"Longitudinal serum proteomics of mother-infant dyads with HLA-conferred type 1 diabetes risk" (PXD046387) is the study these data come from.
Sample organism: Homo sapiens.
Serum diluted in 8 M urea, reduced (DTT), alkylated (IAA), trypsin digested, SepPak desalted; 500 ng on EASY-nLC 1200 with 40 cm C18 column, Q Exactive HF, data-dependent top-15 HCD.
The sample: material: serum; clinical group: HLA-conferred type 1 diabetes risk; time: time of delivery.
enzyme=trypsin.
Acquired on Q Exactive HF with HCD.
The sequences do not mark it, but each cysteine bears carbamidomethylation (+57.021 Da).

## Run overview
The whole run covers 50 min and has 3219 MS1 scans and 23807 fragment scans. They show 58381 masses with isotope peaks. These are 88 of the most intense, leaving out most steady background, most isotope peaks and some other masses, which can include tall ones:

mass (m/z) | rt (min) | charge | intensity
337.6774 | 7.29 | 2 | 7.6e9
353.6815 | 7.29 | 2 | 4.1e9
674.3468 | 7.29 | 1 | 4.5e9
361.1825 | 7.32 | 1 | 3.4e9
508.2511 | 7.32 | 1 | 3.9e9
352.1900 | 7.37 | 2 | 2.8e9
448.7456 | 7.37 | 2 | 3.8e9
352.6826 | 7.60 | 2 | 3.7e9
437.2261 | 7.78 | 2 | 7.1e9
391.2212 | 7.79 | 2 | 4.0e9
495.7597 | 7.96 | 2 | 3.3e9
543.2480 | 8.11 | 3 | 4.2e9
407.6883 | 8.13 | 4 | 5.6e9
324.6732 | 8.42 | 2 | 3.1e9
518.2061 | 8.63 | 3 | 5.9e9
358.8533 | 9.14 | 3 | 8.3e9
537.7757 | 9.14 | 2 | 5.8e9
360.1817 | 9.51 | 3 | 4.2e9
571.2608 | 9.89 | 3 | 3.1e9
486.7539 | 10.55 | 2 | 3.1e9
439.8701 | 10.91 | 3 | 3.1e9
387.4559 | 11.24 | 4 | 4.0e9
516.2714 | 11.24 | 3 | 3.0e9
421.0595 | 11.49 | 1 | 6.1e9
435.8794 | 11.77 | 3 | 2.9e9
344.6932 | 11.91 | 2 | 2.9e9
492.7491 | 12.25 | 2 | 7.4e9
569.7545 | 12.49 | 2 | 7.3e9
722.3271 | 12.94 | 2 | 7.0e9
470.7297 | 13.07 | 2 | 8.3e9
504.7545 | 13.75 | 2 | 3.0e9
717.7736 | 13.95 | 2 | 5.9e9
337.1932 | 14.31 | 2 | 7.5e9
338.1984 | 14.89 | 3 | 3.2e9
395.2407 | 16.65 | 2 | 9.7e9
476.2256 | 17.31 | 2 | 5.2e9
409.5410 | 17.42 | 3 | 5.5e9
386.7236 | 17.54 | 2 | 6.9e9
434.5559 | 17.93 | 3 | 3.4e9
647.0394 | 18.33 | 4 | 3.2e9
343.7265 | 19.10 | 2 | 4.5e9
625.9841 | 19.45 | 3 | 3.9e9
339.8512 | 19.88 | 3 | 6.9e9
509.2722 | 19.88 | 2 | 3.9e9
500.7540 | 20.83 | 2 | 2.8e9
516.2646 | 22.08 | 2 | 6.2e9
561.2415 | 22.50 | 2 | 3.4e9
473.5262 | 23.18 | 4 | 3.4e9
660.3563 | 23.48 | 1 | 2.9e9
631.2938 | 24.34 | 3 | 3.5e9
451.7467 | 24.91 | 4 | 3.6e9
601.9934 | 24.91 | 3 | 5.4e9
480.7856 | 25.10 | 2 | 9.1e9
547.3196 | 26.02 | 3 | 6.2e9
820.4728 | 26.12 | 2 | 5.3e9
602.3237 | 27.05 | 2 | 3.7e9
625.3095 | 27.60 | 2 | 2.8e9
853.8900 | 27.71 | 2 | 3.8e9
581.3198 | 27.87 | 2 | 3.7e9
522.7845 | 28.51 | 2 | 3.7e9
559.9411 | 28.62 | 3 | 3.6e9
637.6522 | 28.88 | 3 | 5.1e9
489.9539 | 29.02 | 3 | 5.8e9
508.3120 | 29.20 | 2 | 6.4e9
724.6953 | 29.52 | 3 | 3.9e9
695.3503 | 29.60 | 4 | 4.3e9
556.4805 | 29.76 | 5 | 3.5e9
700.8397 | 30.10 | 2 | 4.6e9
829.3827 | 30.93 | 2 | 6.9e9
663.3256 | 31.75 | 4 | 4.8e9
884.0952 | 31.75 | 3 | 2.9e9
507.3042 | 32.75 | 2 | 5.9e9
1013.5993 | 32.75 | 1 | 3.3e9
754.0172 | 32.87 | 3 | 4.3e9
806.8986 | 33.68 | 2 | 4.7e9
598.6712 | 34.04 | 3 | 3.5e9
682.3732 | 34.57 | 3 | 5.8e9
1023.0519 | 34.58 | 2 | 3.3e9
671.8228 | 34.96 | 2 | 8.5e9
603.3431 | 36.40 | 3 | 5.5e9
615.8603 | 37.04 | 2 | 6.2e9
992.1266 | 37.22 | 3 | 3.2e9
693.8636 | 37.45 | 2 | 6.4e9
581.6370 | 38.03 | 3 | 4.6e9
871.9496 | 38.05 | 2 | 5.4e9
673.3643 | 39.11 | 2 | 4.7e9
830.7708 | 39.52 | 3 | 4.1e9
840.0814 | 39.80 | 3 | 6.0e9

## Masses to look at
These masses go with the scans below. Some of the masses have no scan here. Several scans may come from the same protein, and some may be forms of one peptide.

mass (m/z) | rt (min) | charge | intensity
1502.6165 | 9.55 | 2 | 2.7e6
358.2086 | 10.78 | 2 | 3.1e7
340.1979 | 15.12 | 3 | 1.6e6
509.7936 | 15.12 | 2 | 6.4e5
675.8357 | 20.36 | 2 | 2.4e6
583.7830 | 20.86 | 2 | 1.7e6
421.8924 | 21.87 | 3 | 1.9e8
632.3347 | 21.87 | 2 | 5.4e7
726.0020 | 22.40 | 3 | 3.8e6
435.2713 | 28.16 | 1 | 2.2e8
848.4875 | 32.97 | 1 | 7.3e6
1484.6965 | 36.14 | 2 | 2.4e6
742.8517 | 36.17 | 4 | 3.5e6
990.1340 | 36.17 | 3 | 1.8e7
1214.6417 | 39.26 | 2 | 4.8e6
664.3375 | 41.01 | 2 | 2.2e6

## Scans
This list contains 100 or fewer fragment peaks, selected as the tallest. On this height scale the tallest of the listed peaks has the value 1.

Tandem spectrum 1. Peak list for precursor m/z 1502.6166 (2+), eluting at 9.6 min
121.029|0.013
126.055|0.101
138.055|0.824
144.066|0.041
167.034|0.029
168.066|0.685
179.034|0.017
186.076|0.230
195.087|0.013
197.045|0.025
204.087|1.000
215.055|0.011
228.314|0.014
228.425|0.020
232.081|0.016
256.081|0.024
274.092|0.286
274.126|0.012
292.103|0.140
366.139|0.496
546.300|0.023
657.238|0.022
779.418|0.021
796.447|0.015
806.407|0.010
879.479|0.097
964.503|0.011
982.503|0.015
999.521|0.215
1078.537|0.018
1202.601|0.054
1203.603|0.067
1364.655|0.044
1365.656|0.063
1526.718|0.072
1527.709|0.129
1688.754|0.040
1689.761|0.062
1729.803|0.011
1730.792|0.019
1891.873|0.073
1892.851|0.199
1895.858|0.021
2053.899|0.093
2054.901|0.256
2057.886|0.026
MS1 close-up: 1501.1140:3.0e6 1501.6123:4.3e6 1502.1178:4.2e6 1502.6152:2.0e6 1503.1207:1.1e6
Ranked matches: no reliable match

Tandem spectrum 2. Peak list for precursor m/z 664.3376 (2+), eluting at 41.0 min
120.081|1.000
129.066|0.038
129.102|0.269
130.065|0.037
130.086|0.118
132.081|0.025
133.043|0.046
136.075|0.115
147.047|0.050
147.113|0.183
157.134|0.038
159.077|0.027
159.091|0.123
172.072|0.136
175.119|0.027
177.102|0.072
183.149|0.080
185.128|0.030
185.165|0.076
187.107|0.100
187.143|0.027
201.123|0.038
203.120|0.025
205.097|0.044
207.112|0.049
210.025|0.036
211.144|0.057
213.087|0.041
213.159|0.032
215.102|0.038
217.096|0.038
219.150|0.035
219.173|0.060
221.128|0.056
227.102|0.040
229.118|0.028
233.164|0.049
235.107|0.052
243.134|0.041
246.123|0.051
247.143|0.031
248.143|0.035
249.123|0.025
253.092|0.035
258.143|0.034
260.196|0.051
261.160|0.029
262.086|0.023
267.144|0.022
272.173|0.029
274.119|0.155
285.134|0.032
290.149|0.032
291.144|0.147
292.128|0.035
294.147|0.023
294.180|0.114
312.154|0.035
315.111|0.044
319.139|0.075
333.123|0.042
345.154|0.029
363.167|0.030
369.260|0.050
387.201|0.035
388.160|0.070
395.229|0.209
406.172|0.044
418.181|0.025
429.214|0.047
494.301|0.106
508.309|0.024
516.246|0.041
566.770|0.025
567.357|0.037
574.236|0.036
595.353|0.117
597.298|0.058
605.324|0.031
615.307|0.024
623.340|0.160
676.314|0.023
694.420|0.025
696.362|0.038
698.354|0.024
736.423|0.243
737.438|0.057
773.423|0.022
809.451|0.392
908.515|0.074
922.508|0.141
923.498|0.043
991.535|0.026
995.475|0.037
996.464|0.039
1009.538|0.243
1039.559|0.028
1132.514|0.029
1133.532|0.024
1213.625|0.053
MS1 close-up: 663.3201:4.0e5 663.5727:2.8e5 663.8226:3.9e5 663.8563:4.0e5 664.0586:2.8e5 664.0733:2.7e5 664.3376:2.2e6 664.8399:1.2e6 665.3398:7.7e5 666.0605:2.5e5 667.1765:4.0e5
Ranked matches:
- (+43.01)-AGFSWIEVTFK, 90%
Protein: Inter-alpha-trypsin inhibitor heavy chain H4 (ITIH4, Q14624)
Fragment annotation: 120.081 imm F, 129.102 y1-H2O, 130.086 y1-NH3, 147.113 y1, 159.091 imm W, 172.072 b2, 177.102 int. GF-CO, 201.123 int. VT, 205.097 int. GF, 207.112 int. FS-CO, 217.096 int. FS-H2O, 221.128 int. TF-CO, 229.118 int. EV, 235.107 int. FS, 243.134 int. IE, 246.123 int. SW-CO, 249.123 int. TF, 274.119 int. SW, 291.144 a3, 292.128 int. GFS, 294.180 y2, 319.139 b3, 387.201 int. SWI, 388.160 b4-H2O, 395.229 y3, 406.172 b4, 429.214 int. WIE, 494.301 y4, 516.246 int. SWIE, 574.236 b5-H2O, 605.324 y5-H2O, 623.340 y5, 736.423 y6, 922.508 y7, 1009.538 y8, 1213.625 y10

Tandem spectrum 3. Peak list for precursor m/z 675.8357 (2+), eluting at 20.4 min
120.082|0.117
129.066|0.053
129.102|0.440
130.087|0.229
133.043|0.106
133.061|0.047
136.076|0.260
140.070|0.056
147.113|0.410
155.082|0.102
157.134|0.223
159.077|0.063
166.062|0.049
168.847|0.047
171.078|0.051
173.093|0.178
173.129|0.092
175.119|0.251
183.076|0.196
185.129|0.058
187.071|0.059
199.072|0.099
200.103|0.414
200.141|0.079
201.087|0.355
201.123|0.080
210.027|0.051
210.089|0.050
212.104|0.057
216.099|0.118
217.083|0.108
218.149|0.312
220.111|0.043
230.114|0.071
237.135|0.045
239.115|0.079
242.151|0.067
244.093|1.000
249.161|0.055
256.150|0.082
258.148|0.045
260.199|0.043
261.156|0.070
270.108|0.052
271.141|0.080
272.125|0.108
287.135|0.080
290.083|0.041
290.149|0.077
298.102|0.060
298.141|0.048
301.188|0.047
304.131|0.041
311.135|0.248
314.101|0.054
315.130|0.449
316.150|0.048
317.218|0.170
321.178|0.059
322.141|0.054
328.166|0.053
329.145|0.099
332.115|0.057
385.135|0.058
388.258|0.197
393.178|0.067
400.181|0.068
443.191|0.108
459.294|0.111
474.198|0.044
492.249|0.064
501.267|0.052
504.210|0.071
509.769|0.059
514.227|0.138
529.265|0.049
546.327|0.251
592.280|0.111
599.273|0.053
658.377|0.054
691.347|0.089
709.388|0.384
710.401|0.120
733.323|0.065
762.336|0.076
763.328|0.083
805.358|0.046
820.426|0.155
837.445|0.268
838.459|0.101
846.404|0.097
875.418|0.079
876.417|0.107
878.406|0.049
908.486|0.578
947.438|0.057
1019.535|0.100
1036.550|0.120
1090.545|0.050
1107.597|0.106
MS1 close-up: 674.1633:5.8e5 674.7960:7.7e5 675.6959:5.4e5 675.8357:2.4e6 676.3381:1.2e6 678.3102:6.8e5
Ranked matches:
- (+43.01)-AEAQAQYSAAVAK, 90%
Protein: Inter-alpha-trypsin inhibitor heavy chain H4 (ITIH4, Q14624)
Fragment annotation: 129.102 y1-H2O, 130.087 y1-NH3, 136.076 imm Y, 147.113 y1, 159.077 int. SA, 173.093 int. EA-CO, 183.076 int. EA-H2O, 200.103 int. AQ, 200.141 y2-H2O, 201.087 int. EA, 201.123 y2-NH3, 212.104 int. SAA-H2O, 216.099 a2, 218.149 y2, 230.114 int. SAA, 242.151 int. AAV, 244.093 b2, 271.141 int. AQA, 287.135 a3, 304.131 int. YSA-H2O, 311.135 int. EAQ-H2O, 315.130 b3, 317.218 y3, 322.141 int. YSA, 329.145 int. EAQ, 388.258 y4, 393.178 int. YSAA, 400.181 int. EAQA, 443.191 b4, 459.294 y5, 509.769 y10-H2O++, 514.227 b5, 546.327 y6, 709.388 y7, 805.358 b7, 820.426 y8-NH3, 837.445 y8, 908.486 y9, 1019.535 y10-NH3, 1036.550 y10, 1090.545 y11-NH3, 1107.597 y11

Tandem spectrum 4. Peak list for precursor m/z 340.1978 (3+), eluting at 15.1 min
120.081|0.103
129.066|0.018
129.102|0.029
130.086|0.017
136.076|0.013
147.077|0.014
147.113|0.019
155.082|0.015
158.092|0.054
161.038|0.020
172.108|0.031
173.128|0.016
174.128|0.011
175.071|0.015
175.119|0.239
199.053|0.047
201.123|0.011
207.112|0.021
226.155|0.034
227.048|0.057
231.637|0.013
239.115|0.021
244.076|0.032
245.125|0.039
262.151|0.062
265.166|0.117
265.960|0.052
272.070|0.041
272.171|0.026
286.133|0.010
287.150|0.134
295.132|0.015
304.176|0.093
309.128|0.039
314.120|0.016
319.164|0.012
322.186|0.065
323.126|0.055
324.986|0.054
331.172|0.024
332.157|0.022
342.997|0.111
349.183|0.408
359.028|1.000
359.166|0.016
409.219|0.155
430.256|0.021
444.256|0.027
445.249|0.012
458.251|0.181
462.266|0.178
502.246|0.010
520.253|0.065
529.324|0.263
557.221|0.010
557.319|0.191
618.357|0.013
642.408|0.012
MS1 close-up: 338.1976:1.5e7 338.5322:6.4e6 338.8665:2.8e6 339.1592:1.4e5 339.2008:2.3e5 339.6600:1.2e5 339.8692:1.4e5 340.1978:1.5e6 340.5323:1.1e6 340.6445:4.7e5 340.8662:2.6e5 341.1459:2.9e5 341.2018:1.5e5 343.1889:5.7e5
Ranked matches:
- FRPGVLSSR, 99%
Protein: Inter-alpha-trypsin inhibitor heavy chain H4 (ITIH4, Q14624)
Fragment annotation: 120.081 imm F, 147.077 int. SS-CO, 155.082 int. PG, 158.092 y1-NH3, 173.128 int. LS-CO, 175.071 int. SS, 175.119 y1, 201.123 int. LS, 231.637 y4++, 245.125 y2-NH3, 262.151 y2, 287.150 b2-NH3, 304.176 b2, 331.172 y3-H2O, 332.157 y3-NH3, 349.183 y3, 430.256 a4, 444.256 y4-H2O, 458.251 b4, 462.266 y4, 529.324 a5, 557.319 b5, 618.357 y6

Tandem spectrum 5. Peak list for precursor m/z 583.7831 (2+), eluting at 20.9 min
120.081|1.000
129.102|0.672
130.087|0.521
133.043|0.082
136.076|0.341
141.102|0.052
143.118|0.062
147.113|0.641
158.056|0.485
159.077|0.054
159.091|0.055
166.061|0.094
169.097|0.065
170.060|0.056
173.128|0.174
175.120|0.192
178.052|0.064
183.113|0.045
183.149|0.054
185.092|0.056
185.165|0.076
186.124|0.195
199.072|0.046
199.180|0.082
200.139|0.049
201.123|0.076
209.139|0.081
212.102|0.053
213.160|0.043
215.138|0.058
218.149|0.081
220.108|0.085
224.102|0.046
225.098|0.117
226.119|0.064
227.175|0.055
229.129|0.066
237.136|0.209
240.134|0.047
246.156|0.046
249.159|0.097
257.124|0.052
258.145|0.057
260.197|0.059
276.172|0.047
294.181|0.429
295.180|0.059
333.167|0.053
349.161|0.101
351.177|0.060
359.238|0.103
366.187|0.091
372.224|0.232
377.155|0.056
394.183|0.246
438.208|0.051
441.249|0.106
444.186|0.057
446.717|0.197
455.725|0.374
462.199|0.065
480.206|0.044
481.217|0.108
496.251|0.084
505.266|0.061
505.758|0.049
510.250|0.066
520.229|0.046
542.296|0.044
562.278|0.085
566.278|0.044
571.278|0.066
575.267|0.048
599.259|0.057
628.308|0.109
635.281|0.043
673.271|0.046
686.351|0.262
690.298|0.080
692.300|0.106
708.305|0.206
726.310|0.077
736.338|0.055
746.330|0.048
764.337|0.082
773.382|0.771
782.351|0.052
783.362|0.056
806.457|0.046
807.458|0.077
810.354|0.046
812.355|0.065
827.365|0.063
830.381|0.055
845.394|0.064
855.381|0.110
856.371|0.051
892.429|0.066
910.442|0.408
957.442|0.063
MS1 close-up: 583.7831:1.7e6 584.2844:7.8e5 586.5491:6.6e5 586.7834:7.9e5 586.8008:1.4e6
Ranked matches:
- (+43.01)-NVHSGSTFFK, 90%
Protein: Inter-alpha-trypsin inhibitor heavy chain H4 (ITIH4, Q14624)
Fragment annotation: 120.081 imm F, 129.102 y1-H2O, 130.087 y1-NH3, 147.113 y1, 158.056 b1, 209.139 int. VH-CO, 225.098 int. HS, 229.129 a2, 237.136 int. VH, 257.124 b2, 276.172 y2-H2O, 294.181 y2, 366.187 a3, 377.155 b3-NH3, 394.183 b3, 441.249 y3, 446.717 y8-H2O++, 455.725 y8++, 481.217 b4, 496.251 y9-H2O++, 520.229 b5-H2O, 542.296 y4, 575.267 prec-NH3++, 686.351 y6, 708.305 b7-H2O, 726.310 b7, 773.382 y7, 855.381 b8-H2O, 892.429 y8-H2O, 910.442 y8

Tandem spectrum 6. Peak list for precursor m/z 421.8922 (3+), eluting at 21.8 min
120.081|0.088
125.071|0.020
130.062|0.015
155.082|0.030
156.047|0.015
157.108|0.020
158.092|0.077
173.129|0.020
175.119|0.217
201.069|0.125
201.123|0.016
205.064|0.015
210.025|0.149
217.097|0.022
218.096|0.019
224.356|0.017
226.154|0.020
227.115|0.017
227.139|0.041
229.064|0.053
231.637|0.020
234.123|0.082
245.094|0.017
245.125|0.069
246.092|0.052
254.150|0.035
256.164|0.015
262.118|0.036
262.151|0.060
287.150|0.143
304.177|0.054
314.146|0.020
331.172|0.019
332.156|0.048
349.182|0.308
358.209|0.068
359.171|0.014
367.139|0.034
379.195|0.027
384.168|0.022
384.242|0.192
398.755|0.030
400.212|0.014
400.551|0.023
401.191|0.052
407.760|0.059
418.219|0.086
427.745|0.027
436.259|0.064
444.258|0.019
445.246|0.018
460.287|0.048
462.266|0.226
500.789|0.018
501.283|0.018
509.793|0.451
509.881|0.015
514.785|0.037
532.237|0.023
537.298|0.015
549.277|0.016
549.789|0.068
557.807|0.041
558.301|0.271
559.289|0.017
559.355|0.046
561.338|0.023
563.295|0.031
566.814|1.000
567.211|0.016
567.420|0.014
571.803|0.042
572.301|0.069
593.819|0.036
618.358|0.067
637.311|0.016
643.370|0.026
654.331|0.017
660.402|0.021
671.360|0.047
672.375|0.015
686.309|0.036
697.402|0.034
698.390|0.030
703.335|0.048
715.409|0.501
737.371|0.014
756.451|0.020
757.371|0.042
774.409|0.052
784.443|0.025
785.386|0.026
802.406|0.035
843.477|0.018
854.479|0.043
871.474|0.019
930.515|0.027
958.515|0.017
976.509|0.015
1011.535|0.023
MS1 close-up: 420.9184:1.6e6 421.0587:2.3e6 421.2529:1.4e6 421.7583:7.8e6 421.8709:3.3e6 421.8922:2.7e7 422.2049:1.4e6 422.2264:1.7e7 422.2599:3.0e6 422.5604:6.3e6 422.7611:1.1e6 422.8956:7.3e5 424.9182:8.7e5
Compared with scan 4, the neutral mass is about 245.08 Da heavier. Shared peaks include that scan's y1, y2, y3, y4, y4++ and y6. Moved by the same mass: scan 4's b4 to 703.335 (b6 here), b5 to 802.406 (b7 here).
Ranked matches:
- MNFRPGVLSSR, 99%
Protein: Inter-alpha-trypsin inhibitor heavy chain H4 (ITIH4, Q14624)
Fragment annotation: 120.081 imm F, 155.082 int. PG, 157.108 y1-H2O, 158.092 y1-NH3, 173.129 int. LS-CO, 175.119 y1, 201.123 int. LS, 218.096 a2, 229.064 b2-NH3, 231.637 y4++, 234.123 int. NF-CO, 245.125 y2-NH3, 246.092 b2, 254.150 int. PGV, 262.118 int. NF, 262.151 y2, 304.177 int. FR, 331.172 y3-H2O, 332.156 y3-NH3, 349.182 y3, 358.209 y7++, 418.219 int. NFR, 427.745 y8-NH3++, 436.259 y8++, 444.258 y4-H2O, 445.246 y4-NH3, 462.266 y4, 500.789 y9-H2O++, 501.283 y9-NH3++, 509.793 y9++, 532.237 b4-NH3, 557.807 y10-H2O++, 558.301 y10-NH3++, 561.338 y5, 566.814 y10++, 618.358 y6, 686.309 b6-NH3, 697.402 y7-H2O, 698.390 y7-NH3, 703.335 b6, 715.409 y7, 774.409 a7, 802.406 b7, 854.479 y8-NH3

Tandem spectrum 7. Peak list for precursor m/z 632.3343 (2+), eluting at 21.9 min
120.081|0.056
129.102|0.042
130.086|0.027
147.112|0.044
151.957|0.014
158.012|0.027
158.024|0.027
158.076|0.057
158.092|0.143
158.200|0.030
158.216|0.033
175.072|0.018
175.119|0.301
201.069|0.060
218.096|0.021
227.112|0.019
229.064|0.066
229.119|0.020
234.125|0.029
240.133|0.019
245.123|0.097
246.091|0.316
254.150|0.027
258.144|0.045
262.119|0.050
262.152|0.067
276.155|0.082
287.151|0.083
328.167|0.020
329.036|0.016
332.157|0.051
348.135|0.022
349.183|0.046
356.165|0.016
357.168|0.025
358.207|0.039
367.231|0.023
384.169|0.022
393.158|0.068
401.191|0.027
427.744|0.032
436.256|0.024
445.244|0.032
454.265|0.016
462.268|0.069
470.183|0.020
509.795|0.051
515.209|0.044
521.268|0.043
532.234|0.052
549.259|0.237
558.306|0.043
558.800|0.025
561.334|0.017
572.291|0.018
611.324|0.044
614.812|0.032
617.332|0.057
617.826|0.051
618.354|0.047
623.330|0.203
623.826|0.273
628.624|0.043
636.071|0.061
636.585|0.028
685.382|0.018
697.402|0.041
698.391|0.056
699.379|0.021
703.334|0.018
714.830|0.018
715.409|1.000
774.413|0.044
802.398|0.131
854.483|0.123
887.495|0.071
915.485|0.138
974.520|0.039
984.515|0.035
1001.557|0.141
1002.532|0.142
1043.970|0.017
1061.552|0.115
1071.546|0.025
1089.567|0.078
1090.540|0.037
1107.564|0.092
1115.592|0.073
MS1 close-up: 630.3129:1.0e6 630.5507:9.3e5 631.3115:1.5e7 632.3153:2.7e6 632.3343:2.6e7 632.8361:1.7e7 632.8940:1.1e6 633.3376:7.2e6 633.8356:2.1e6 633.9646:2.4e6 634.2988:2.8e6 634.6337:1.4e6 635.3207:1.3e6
Same neutral mass as scan 6, in a different charge state and at about the same time. The peaks in common include scan 6's y3, y4, y5, y6, y7, y7++, y8++ and y9++.
Ranked matches:
- MNFRPGVLSSR, 99%
Protein: Inter-alpha-trypsin inhibitor heavy chain H4 (ITIH4, Q14624)
Fragment annotation: 120.081 imm F, 158.092 y1-NH3, 175.072 int. SS, 175.119 y1, 218.096 a2, 229.064 b2-NH3, 234.125 int. NF-CO, 245.123 y2-NH3, 246.091 b2, 254.150 int. PGV, 262.119 int. NF, 262.152 y2, 332.157 y3-NH3, 349.183 y3, 358.207 y7++, 367.231 int. PGVL, 393.158 b3, 427.744 y8-NH3++, 436.256 y8++, 445.244 y4-NH3, 454.265 int. PGVLS, 462.268 y4, 509.795 y9++, 521.268 a4, 532.234 b4-NH3, 549.259 b4, 558.306 y10-NH3++, 561.334 y5, 618.354 y6, 623.330 prec-H2O++, 623.826 prec-NH3++, 697.402 y7-H2O, 698.391 y7-NH3, 703.334 b6, 715.409 y7, 802.398 b7, 854.483 y8-NH3, 887.495 a8, 915.485 b8, 974.520 a9, 984.515 b9-H2O, 1001.557 y9-NH3, 1002.532 b9, 1061.552 a10, 1071.546 b10-H2O, 1089.567 b10, 1115.592 y10-NH3

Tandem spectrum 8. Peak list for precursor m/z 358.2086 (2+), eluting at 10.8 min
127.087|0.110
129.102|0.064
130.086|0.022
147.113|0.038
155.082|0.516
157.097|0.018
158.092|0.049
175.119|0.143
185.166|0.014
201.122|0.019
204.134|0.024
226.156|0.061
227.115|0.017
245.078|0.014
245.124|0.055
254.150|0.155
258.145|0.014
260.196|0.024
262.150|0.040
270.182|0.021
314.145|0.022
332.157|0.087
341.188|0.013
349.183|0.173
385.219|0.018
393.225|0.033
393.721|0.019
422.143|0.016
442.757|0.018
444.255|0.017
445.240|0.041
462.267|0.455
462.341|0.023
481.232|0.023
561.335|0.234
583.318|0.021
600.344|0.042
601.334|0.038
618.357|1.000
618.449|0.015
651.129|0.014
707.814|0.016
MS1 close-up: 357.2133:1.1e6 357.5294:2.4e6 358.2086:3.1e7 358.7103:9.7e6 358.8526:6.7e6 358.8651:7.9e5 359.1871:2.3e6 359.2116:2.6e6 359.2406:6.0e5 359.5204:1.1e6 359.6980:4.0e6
Relative to scan 4, the neutral mass is about 303.17 Da lighter. Recurring here: scan 4's y1, y2, y3, y4 and y6. Shifted by that mass: scan 4's b4 to 155.082 (b2 here), b5 to 254.150 (b3 here).
Ranked matches:
- PGVLSSR, 99%
Protein: Inter-alpha-trypsin inhibitor heavy chain H4 (ITIH4, Q14624) (or a close relative)
Fragment annotation: 127.087 a2, 129.102 int. GV-CO, 155.082 b2, 157.097 int. GV, 158.092 y1-NH3, 175.119 y1, 201.122 int. LS, 226.156 a3, 245.124 y2-NH3, 254.150 b3, 262.150 y2, 270.182 int. GVL, 332.157 y3-NH3, 349.183 y3, 444.255 y4-H2O, 445.240 y4-NH3, 462.267 y4, 561.335 y5, 600.344 y6-H2O, 601.334 y6-NH3, 618.357 y6

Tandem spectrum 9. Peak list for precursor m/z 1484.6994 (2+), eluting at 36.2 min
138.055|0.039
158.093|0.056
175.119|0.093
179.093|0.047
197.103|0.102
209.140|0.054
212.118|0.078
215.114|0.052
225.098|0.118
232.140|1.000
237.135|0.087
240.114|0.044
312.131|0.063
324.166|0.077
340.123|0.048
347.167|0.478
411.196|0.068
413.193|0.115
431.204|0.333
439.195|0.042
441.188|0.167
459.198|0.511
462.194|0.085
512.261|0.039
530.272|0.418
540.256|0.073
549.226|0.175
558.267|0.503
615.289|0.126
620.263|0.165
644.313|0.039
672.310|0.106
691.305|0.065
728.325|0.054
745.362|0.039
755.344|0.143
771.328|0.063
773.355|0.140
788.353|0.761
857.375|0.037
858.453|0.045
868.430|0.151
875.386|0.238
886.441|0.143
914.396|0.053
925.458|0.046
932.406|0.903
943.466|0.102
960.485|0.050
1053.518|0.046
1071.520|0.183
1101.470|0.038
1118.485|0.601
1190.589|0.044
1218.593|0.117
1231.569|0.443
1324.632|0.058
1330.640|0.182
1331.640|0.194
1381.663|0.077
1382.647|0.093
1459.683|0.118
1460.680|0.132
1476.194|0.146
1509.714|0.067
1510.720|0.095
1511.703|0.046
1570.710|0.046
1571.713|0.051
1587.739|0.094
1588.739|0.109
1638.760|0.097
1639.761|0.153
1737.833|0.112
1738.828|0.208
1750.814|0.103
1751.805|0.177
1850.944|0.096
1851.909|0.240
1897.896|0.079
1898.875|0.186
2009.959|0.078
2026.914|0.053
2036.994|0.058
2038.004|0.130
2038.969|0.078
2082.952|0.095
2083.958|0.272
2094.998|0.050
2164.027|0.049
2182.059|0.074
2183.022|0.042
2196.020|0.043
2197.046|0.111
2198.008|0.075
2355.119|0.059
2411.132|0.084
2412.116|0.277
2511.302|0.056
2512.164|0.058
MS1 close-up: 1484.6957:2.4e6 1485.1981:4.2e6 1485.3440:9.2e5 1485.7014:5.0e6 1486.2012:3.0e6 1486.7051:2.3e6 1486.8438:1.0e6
Ranked matches:
- FSSHVGGTLGQFYQEVLWGSPAASDDGR, 99%
Protein: Inter-alpha-trypsin inhibitor heavy chain H4 (ITIH4, Q14624)
Fragment annotation: 158.093 y1-NH3, 175.119 y1, 197.103 int. SH-CO, 209.140 int. HV-CO, 215.114 y2-NH3, 225.098 int. SH, 232.140 y2, 237.135 int. HV, 312.131 int. SSH, 324.166 int. SHV, 347.167 y3, 411.196 int. SSHV, 431.204 a4, 439.195 int. QFY, 441.188 b4-H2O, 459.198 b4, 462.194 y4, 530.272 a5, 540.256 b5-H2O, 549.226 y5, 558.267 b5, 615.289 b6, 620.263 y6, 644.313 a7, 672.310 b7, 691.305 y7, 745.362 a8, 755.344 b8-H2O, 771.328 y8-NH3, 773.355 b8, 788.353 y8, 857.375 y9-H2O, 858.453 a9, 868.430 b9-H2O, 875.386 y9, 886.441 b9, 914.396 y10-H2O, 925.458 b10-H2O, 932.406 y10, 943.466 b10, 1053.518 b11-H2O, 1071.520 b11, 1118.485 y11, 1190.589 a12, 1218.593 b12, 1231.569 y12, 1330.640 y13, 1331.640 y13 iso1, 1381.663 b13, 1459.683 y14, 1460.680 y14 iso1, 1476.194 prec-NH3++, 1509.714 b14, 1510.720 b14 iso1, 1570.710 y15-NH3, 1571.713 y15-NH3 iso1, 1587.739 y15, 1588.739 y15 iso1, 1638.760 b15, 1639.761 b15 iso1, 1737.833 b16, 1738.828 b16 iso1, 1750.814 y16, 1751.805 y16 iso1, 2036.994 b18, 2038.004 b18 iso1, 2082.952 y19, 2164.027 b20-NH3, 2196.020 y20, 2411.132 y23

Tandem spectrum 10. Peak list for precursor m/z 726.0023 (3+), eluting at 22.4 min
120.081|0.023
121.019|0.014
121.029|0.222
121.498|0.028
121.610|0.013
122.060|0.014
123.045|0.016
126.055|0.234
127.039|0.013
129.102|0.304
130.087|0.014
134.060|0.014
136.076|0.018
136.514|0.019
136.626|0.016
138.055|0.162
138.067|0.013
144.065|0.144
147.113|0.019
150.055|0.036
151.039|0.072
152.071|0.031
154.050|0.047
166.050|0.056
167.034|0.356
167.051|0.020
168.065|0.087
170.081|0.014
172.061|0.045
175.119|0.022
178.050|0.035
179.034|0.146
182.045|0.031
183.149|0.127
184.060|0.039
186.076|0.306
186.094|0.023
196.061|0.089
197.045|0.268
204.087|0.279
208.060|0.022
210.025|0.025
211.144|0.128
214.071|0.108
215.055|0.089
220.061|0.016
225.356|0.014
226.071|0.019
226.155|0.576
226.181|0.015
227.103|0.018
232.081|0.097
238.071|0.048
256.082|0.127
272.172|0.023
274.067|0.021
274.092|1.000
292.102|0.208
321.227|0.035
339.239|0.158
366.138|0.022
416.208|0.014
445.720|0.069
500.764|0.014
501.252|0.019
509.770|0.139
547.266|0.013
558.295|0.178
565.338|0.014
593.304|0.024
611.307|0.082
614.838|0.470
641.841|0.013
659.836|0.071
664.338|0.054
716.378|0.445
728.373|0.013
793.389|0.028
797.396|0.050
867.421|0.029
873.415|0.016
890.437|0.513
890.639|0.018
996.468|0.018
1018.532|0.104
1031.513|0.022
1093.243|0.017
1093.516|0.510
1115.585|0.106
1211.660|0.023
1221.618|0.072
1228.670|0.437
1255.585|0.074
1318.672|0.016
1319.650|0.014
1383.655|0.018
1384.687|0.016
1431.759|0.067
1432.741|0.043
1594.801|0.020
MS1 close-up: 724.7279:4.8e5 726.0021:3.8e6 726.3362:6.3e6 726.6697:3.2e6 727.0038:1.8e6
Ranked matches:
- IPKPEASFSPR + O-linked sugar of composition HexNAc1Hex1NeuAc2 (+947.323 Da) (site open), 90%
Protein: Inter-alpha-trypsin inhibitor heavy chain H4 (ITIH4, Q14624)
Fragment annotation: 120.081 imm F, 138.055 HexNAc fragment, 144.065 HexNAc fragment, 168.065 HexNAc-2H2O, 175.119 y1, 183.149 a2, 186.076 HexNAc-H2O, 204.087 HexNAc, 211.144 b2, 226.155 int. PK, 227.103 int. PE, 272.172 y2, 274.092 NeuAc-H2O, 292.102 NeuAc, 321.227 b3-H2O, 339.239 b3, 366.138 HexHexNAc, 445.720 y8++, 500.764 y9-H2O++, 501.252 y9-NH3++, 509.770 y9++, 558.295 y10++, 565.338 b5, 593.304 y5, 614.838 Y0++, 664.338 y6, 716.378 Y1++, 793.389 y7, 873.415 y8-NH3, 890.437 y8, 1018.532 y9, 1115.585 y10, 1228.670 Y0, 1431.759 Y1

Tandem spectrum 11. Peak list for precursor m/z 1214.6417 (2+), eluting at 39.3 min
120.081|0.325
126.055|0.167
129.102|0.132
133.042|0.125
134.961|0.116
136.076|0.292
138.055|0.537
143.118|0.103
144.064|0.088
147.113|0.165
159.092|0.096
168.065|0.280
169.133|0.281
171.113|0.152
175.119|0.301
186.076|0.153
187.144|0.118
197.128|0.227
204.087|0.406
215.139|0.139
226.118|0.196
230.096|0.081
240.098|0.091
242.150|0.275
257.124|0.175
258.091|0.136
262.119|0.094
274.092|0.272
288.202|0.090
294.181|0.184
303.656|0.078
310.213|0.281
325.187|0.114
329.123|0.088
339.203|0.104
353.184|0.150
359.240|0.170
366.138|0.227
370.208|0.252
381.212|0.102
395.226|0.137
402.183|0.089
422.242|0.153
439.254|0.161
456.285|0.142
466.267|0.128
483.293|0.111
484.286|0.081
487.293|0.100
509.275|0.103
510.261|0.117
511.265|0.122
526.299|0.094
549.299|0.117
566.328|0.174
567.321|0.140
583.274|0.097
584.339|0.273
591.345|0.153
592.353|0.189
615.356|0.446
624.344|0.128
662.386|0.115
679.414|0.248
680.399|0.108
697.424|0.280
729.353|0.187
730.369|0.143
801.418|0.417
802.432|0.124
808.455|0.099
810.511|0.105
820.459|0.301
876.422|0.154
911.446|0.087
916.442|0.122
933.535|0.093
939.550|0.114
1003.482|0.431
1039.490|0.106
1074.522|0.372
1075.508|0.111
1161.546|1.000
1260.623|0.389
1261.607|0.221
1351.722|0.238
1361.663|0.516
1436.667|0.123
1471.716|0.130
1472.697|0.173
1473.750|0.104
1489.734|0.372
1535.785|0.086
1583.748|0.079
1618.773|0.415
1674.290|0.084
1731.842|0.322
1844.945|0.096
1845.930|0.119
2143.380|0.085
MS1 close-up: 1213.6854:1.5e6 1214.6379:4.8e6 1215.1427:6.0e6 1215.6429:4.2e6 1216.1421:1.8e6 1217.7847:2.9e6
Ranked matches:
- LTIQQLLEQTVSASDADQQALR, 99%
Protein: Inter-alpha-trypsin inhibitor heavy chain H4 (ITIH4, Q14624)
Fragment annotation: 175.119 y1, 187.144 a2, 197.128 b2-H2O, 215.139 b2, 242.150 int. IQ, 257.124 int. QQ, 288.202 y2, 310.213 b3-H2O, 359.240 y3, 370.208 int. IQQ, 439.254 b4-NH3, 456.285 b4, 483.293 int. IQQL, 487.293 y4, 566.328 b5-H2O, 567.321 b5-NH3, 584.339 b5, 615.356 y5, 679.414 b6-H2O, 680.399 b6-NH3, 697.424 b6, 801.418 y7, 810.511 b7, 916.442 y8, 939.550 b8, 1003.482 y9, 1074.522 y10, 1161.546 y11, 1260.623 y12, 1361.663 y13, 1471.716 y14-H2O, 1472.697 y14-NH3, 1489.734 y14, 1618.773 y15, 1731.842 y16, 1844.945 y17

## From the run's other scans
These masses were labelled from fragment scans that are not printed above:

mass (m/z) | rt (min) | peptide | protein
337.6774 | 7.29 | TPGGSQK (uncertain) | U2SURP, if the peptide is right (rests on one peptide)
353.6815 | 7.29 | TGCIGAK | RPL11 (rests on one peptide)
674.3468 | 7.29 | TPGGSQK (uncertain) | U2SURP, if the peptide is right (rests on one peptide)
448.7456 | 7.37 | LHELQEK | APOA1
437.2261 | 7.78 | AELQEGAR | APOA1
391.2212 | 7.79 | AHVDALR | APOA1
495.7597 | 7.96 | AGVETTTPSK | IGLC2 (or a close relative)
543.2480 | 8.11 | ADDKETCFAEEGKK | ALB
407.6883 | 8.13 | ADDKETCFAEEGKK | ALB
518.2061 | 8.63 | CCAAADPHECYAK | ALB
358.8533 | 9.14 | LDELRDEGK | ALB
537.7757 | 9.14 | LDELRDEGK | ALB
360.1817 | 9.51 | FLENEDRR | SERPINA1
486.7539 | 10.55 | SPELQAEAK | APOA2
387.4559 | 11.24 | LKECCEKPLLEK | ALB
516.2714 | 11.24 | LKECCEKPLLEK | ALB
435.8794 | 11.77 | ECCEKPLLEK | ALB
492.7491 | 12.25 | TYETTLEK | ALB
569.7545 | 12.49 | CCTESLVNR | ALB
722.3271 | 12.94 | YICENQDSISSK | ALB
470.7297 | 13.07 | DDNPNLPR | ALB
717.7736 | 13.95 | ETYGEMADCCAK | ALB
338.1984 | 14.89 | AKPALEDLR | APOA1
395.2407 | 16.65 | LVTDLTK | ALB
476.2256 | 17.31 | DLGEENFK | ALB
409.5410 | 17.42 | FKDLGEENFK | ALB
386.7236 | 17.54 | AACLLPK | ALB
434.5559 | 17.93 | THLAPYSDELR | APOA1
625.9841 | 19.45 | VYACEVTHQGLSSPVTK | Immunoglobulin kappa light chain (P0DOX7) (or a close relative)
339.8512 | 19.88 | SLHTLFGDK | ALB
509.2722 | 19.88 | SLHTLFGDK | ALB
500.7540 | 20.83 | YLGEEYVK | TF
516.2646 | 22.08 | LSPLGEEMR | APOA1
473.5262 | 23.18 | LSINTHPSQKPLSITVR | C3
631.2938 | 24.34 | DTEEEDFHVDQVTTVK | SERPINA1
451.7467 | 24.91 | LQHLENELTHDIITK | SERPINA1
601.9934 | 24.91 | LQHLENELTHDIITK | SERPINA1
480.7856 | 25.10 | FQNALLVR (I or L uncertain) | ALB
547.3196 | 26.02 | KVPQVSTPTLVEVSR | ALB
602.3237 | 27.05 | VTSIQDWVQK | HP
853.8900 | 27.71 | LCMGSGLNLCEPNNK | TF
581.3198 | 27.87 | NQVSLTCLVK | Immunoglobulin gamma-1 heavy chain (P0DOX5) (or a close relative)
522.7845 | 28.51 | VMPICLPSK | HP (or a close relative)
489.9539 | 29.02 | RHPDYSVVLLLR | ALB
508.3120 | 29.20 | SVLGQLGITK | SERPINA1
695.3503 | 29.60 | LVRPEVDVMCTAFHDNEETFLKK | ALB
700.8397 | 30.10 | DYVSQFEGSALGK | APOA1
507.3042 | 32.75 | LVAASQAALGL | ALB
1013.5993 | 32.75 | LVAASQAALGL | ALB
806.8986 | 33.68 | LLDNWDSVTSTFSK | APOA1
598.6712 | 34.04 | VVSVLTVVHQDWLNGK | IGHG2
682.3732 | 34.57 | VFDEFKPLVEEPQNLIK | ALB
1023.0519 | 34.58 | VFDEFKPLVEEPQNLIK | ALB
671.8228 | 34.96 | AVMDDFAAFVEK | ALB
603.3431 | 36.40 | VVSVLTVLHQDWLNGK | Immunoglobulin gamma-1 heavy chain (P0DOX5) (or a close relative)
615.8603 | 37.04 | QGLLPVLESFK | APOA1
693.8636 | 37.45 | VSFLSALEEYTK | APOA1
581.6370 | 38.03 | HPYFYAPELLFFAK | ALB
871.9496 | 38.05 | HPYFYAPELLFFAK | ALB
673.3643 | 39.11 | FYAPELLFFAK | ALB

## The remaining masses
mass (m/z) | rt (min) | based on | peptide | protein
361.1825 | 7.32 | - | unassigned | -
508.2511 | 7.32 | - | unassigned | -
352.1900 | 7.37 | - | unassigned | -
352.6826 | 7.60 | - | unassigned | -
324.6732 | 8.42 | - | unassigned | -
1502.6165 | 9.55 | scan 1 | unassigned | -
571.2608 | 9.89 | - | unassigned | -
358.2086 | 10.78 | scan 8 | PGVLSSR | ITIH4 (or a close relative)
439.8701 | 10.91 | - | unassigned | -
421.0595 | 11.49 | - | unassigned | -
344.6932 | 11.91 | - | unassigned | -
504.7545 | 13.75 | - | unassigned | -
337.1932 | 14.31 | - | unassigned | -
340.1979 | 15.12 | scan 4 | FRPGVLSSR | ITIH4
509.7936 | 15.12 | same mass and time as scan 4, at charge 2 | FRPGVLSSR | ITIH4
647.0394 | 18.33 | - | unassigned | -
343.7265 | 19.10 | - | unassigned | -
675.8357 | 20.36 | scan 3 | (+43.01)-AEAQAQYSAAVAK | ITIH4
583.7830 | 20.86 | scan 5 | (+43.01)-NVHSGSTFFK | ITIH4
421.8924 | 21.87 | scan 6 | MNFRPGVLSSR | ITIH4
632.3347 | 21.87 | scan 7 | MNFRPGVLSSR | ITIH4
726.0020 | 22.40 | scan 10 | IPKPEASFSPR with O-linked sugar of composition HexNAc1Hex1NeuAc2 (+947.323 Da); the site is not settled | ITIH4
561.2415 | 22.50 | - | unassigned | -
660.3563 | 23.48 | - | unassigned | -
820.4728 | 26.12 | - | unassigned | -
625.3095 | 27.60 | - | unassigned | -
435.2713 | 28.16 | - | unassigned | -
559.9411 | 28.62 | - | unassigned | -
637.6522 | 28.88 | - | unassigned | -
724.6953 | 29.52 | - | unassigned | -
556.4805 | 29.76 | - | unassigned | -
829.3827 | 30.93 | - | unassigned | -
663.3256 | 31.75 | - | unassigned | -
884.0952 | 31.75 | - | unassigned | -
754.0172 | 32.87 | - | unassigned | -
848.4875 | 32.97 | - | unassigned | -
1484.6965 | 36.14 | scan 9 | FSSHVGGTLGQFYQEVLWGSPAASDDGR | ITIH4
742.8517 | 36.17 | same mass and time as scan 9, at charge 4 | FSSHVGGTLGQFYQEVLWGSPAASDDGR | ITIH4
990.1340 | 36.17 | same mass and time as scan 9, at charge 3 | FSSHVGGTLGQFYQEVLWGSPAASDDGR | ITIH4
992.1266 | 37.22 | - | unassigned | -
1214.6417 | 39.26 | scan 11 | LTIQQLLEQTVSASDADQQALR | ITIH4
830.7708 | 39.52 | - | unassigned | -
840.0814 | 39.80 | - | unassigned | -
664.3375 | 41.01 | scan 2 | (+43.01)-AGFSWIEVTFK | ITIH4

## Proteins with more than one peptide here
- Scans 2, 3, 4, 5, 6, 7, 8, 9, 10 and 11: 9 peptides of Inter-alpha-trypsin inhibitor heavy chain H4 (ITIH4, Q14624). These scans cover residues 99-111, 551-572, 617-626, 634-644, 658-668, 778-788 and 867-894 of its 930 residues. 1 of the peptides could also come from a close relative.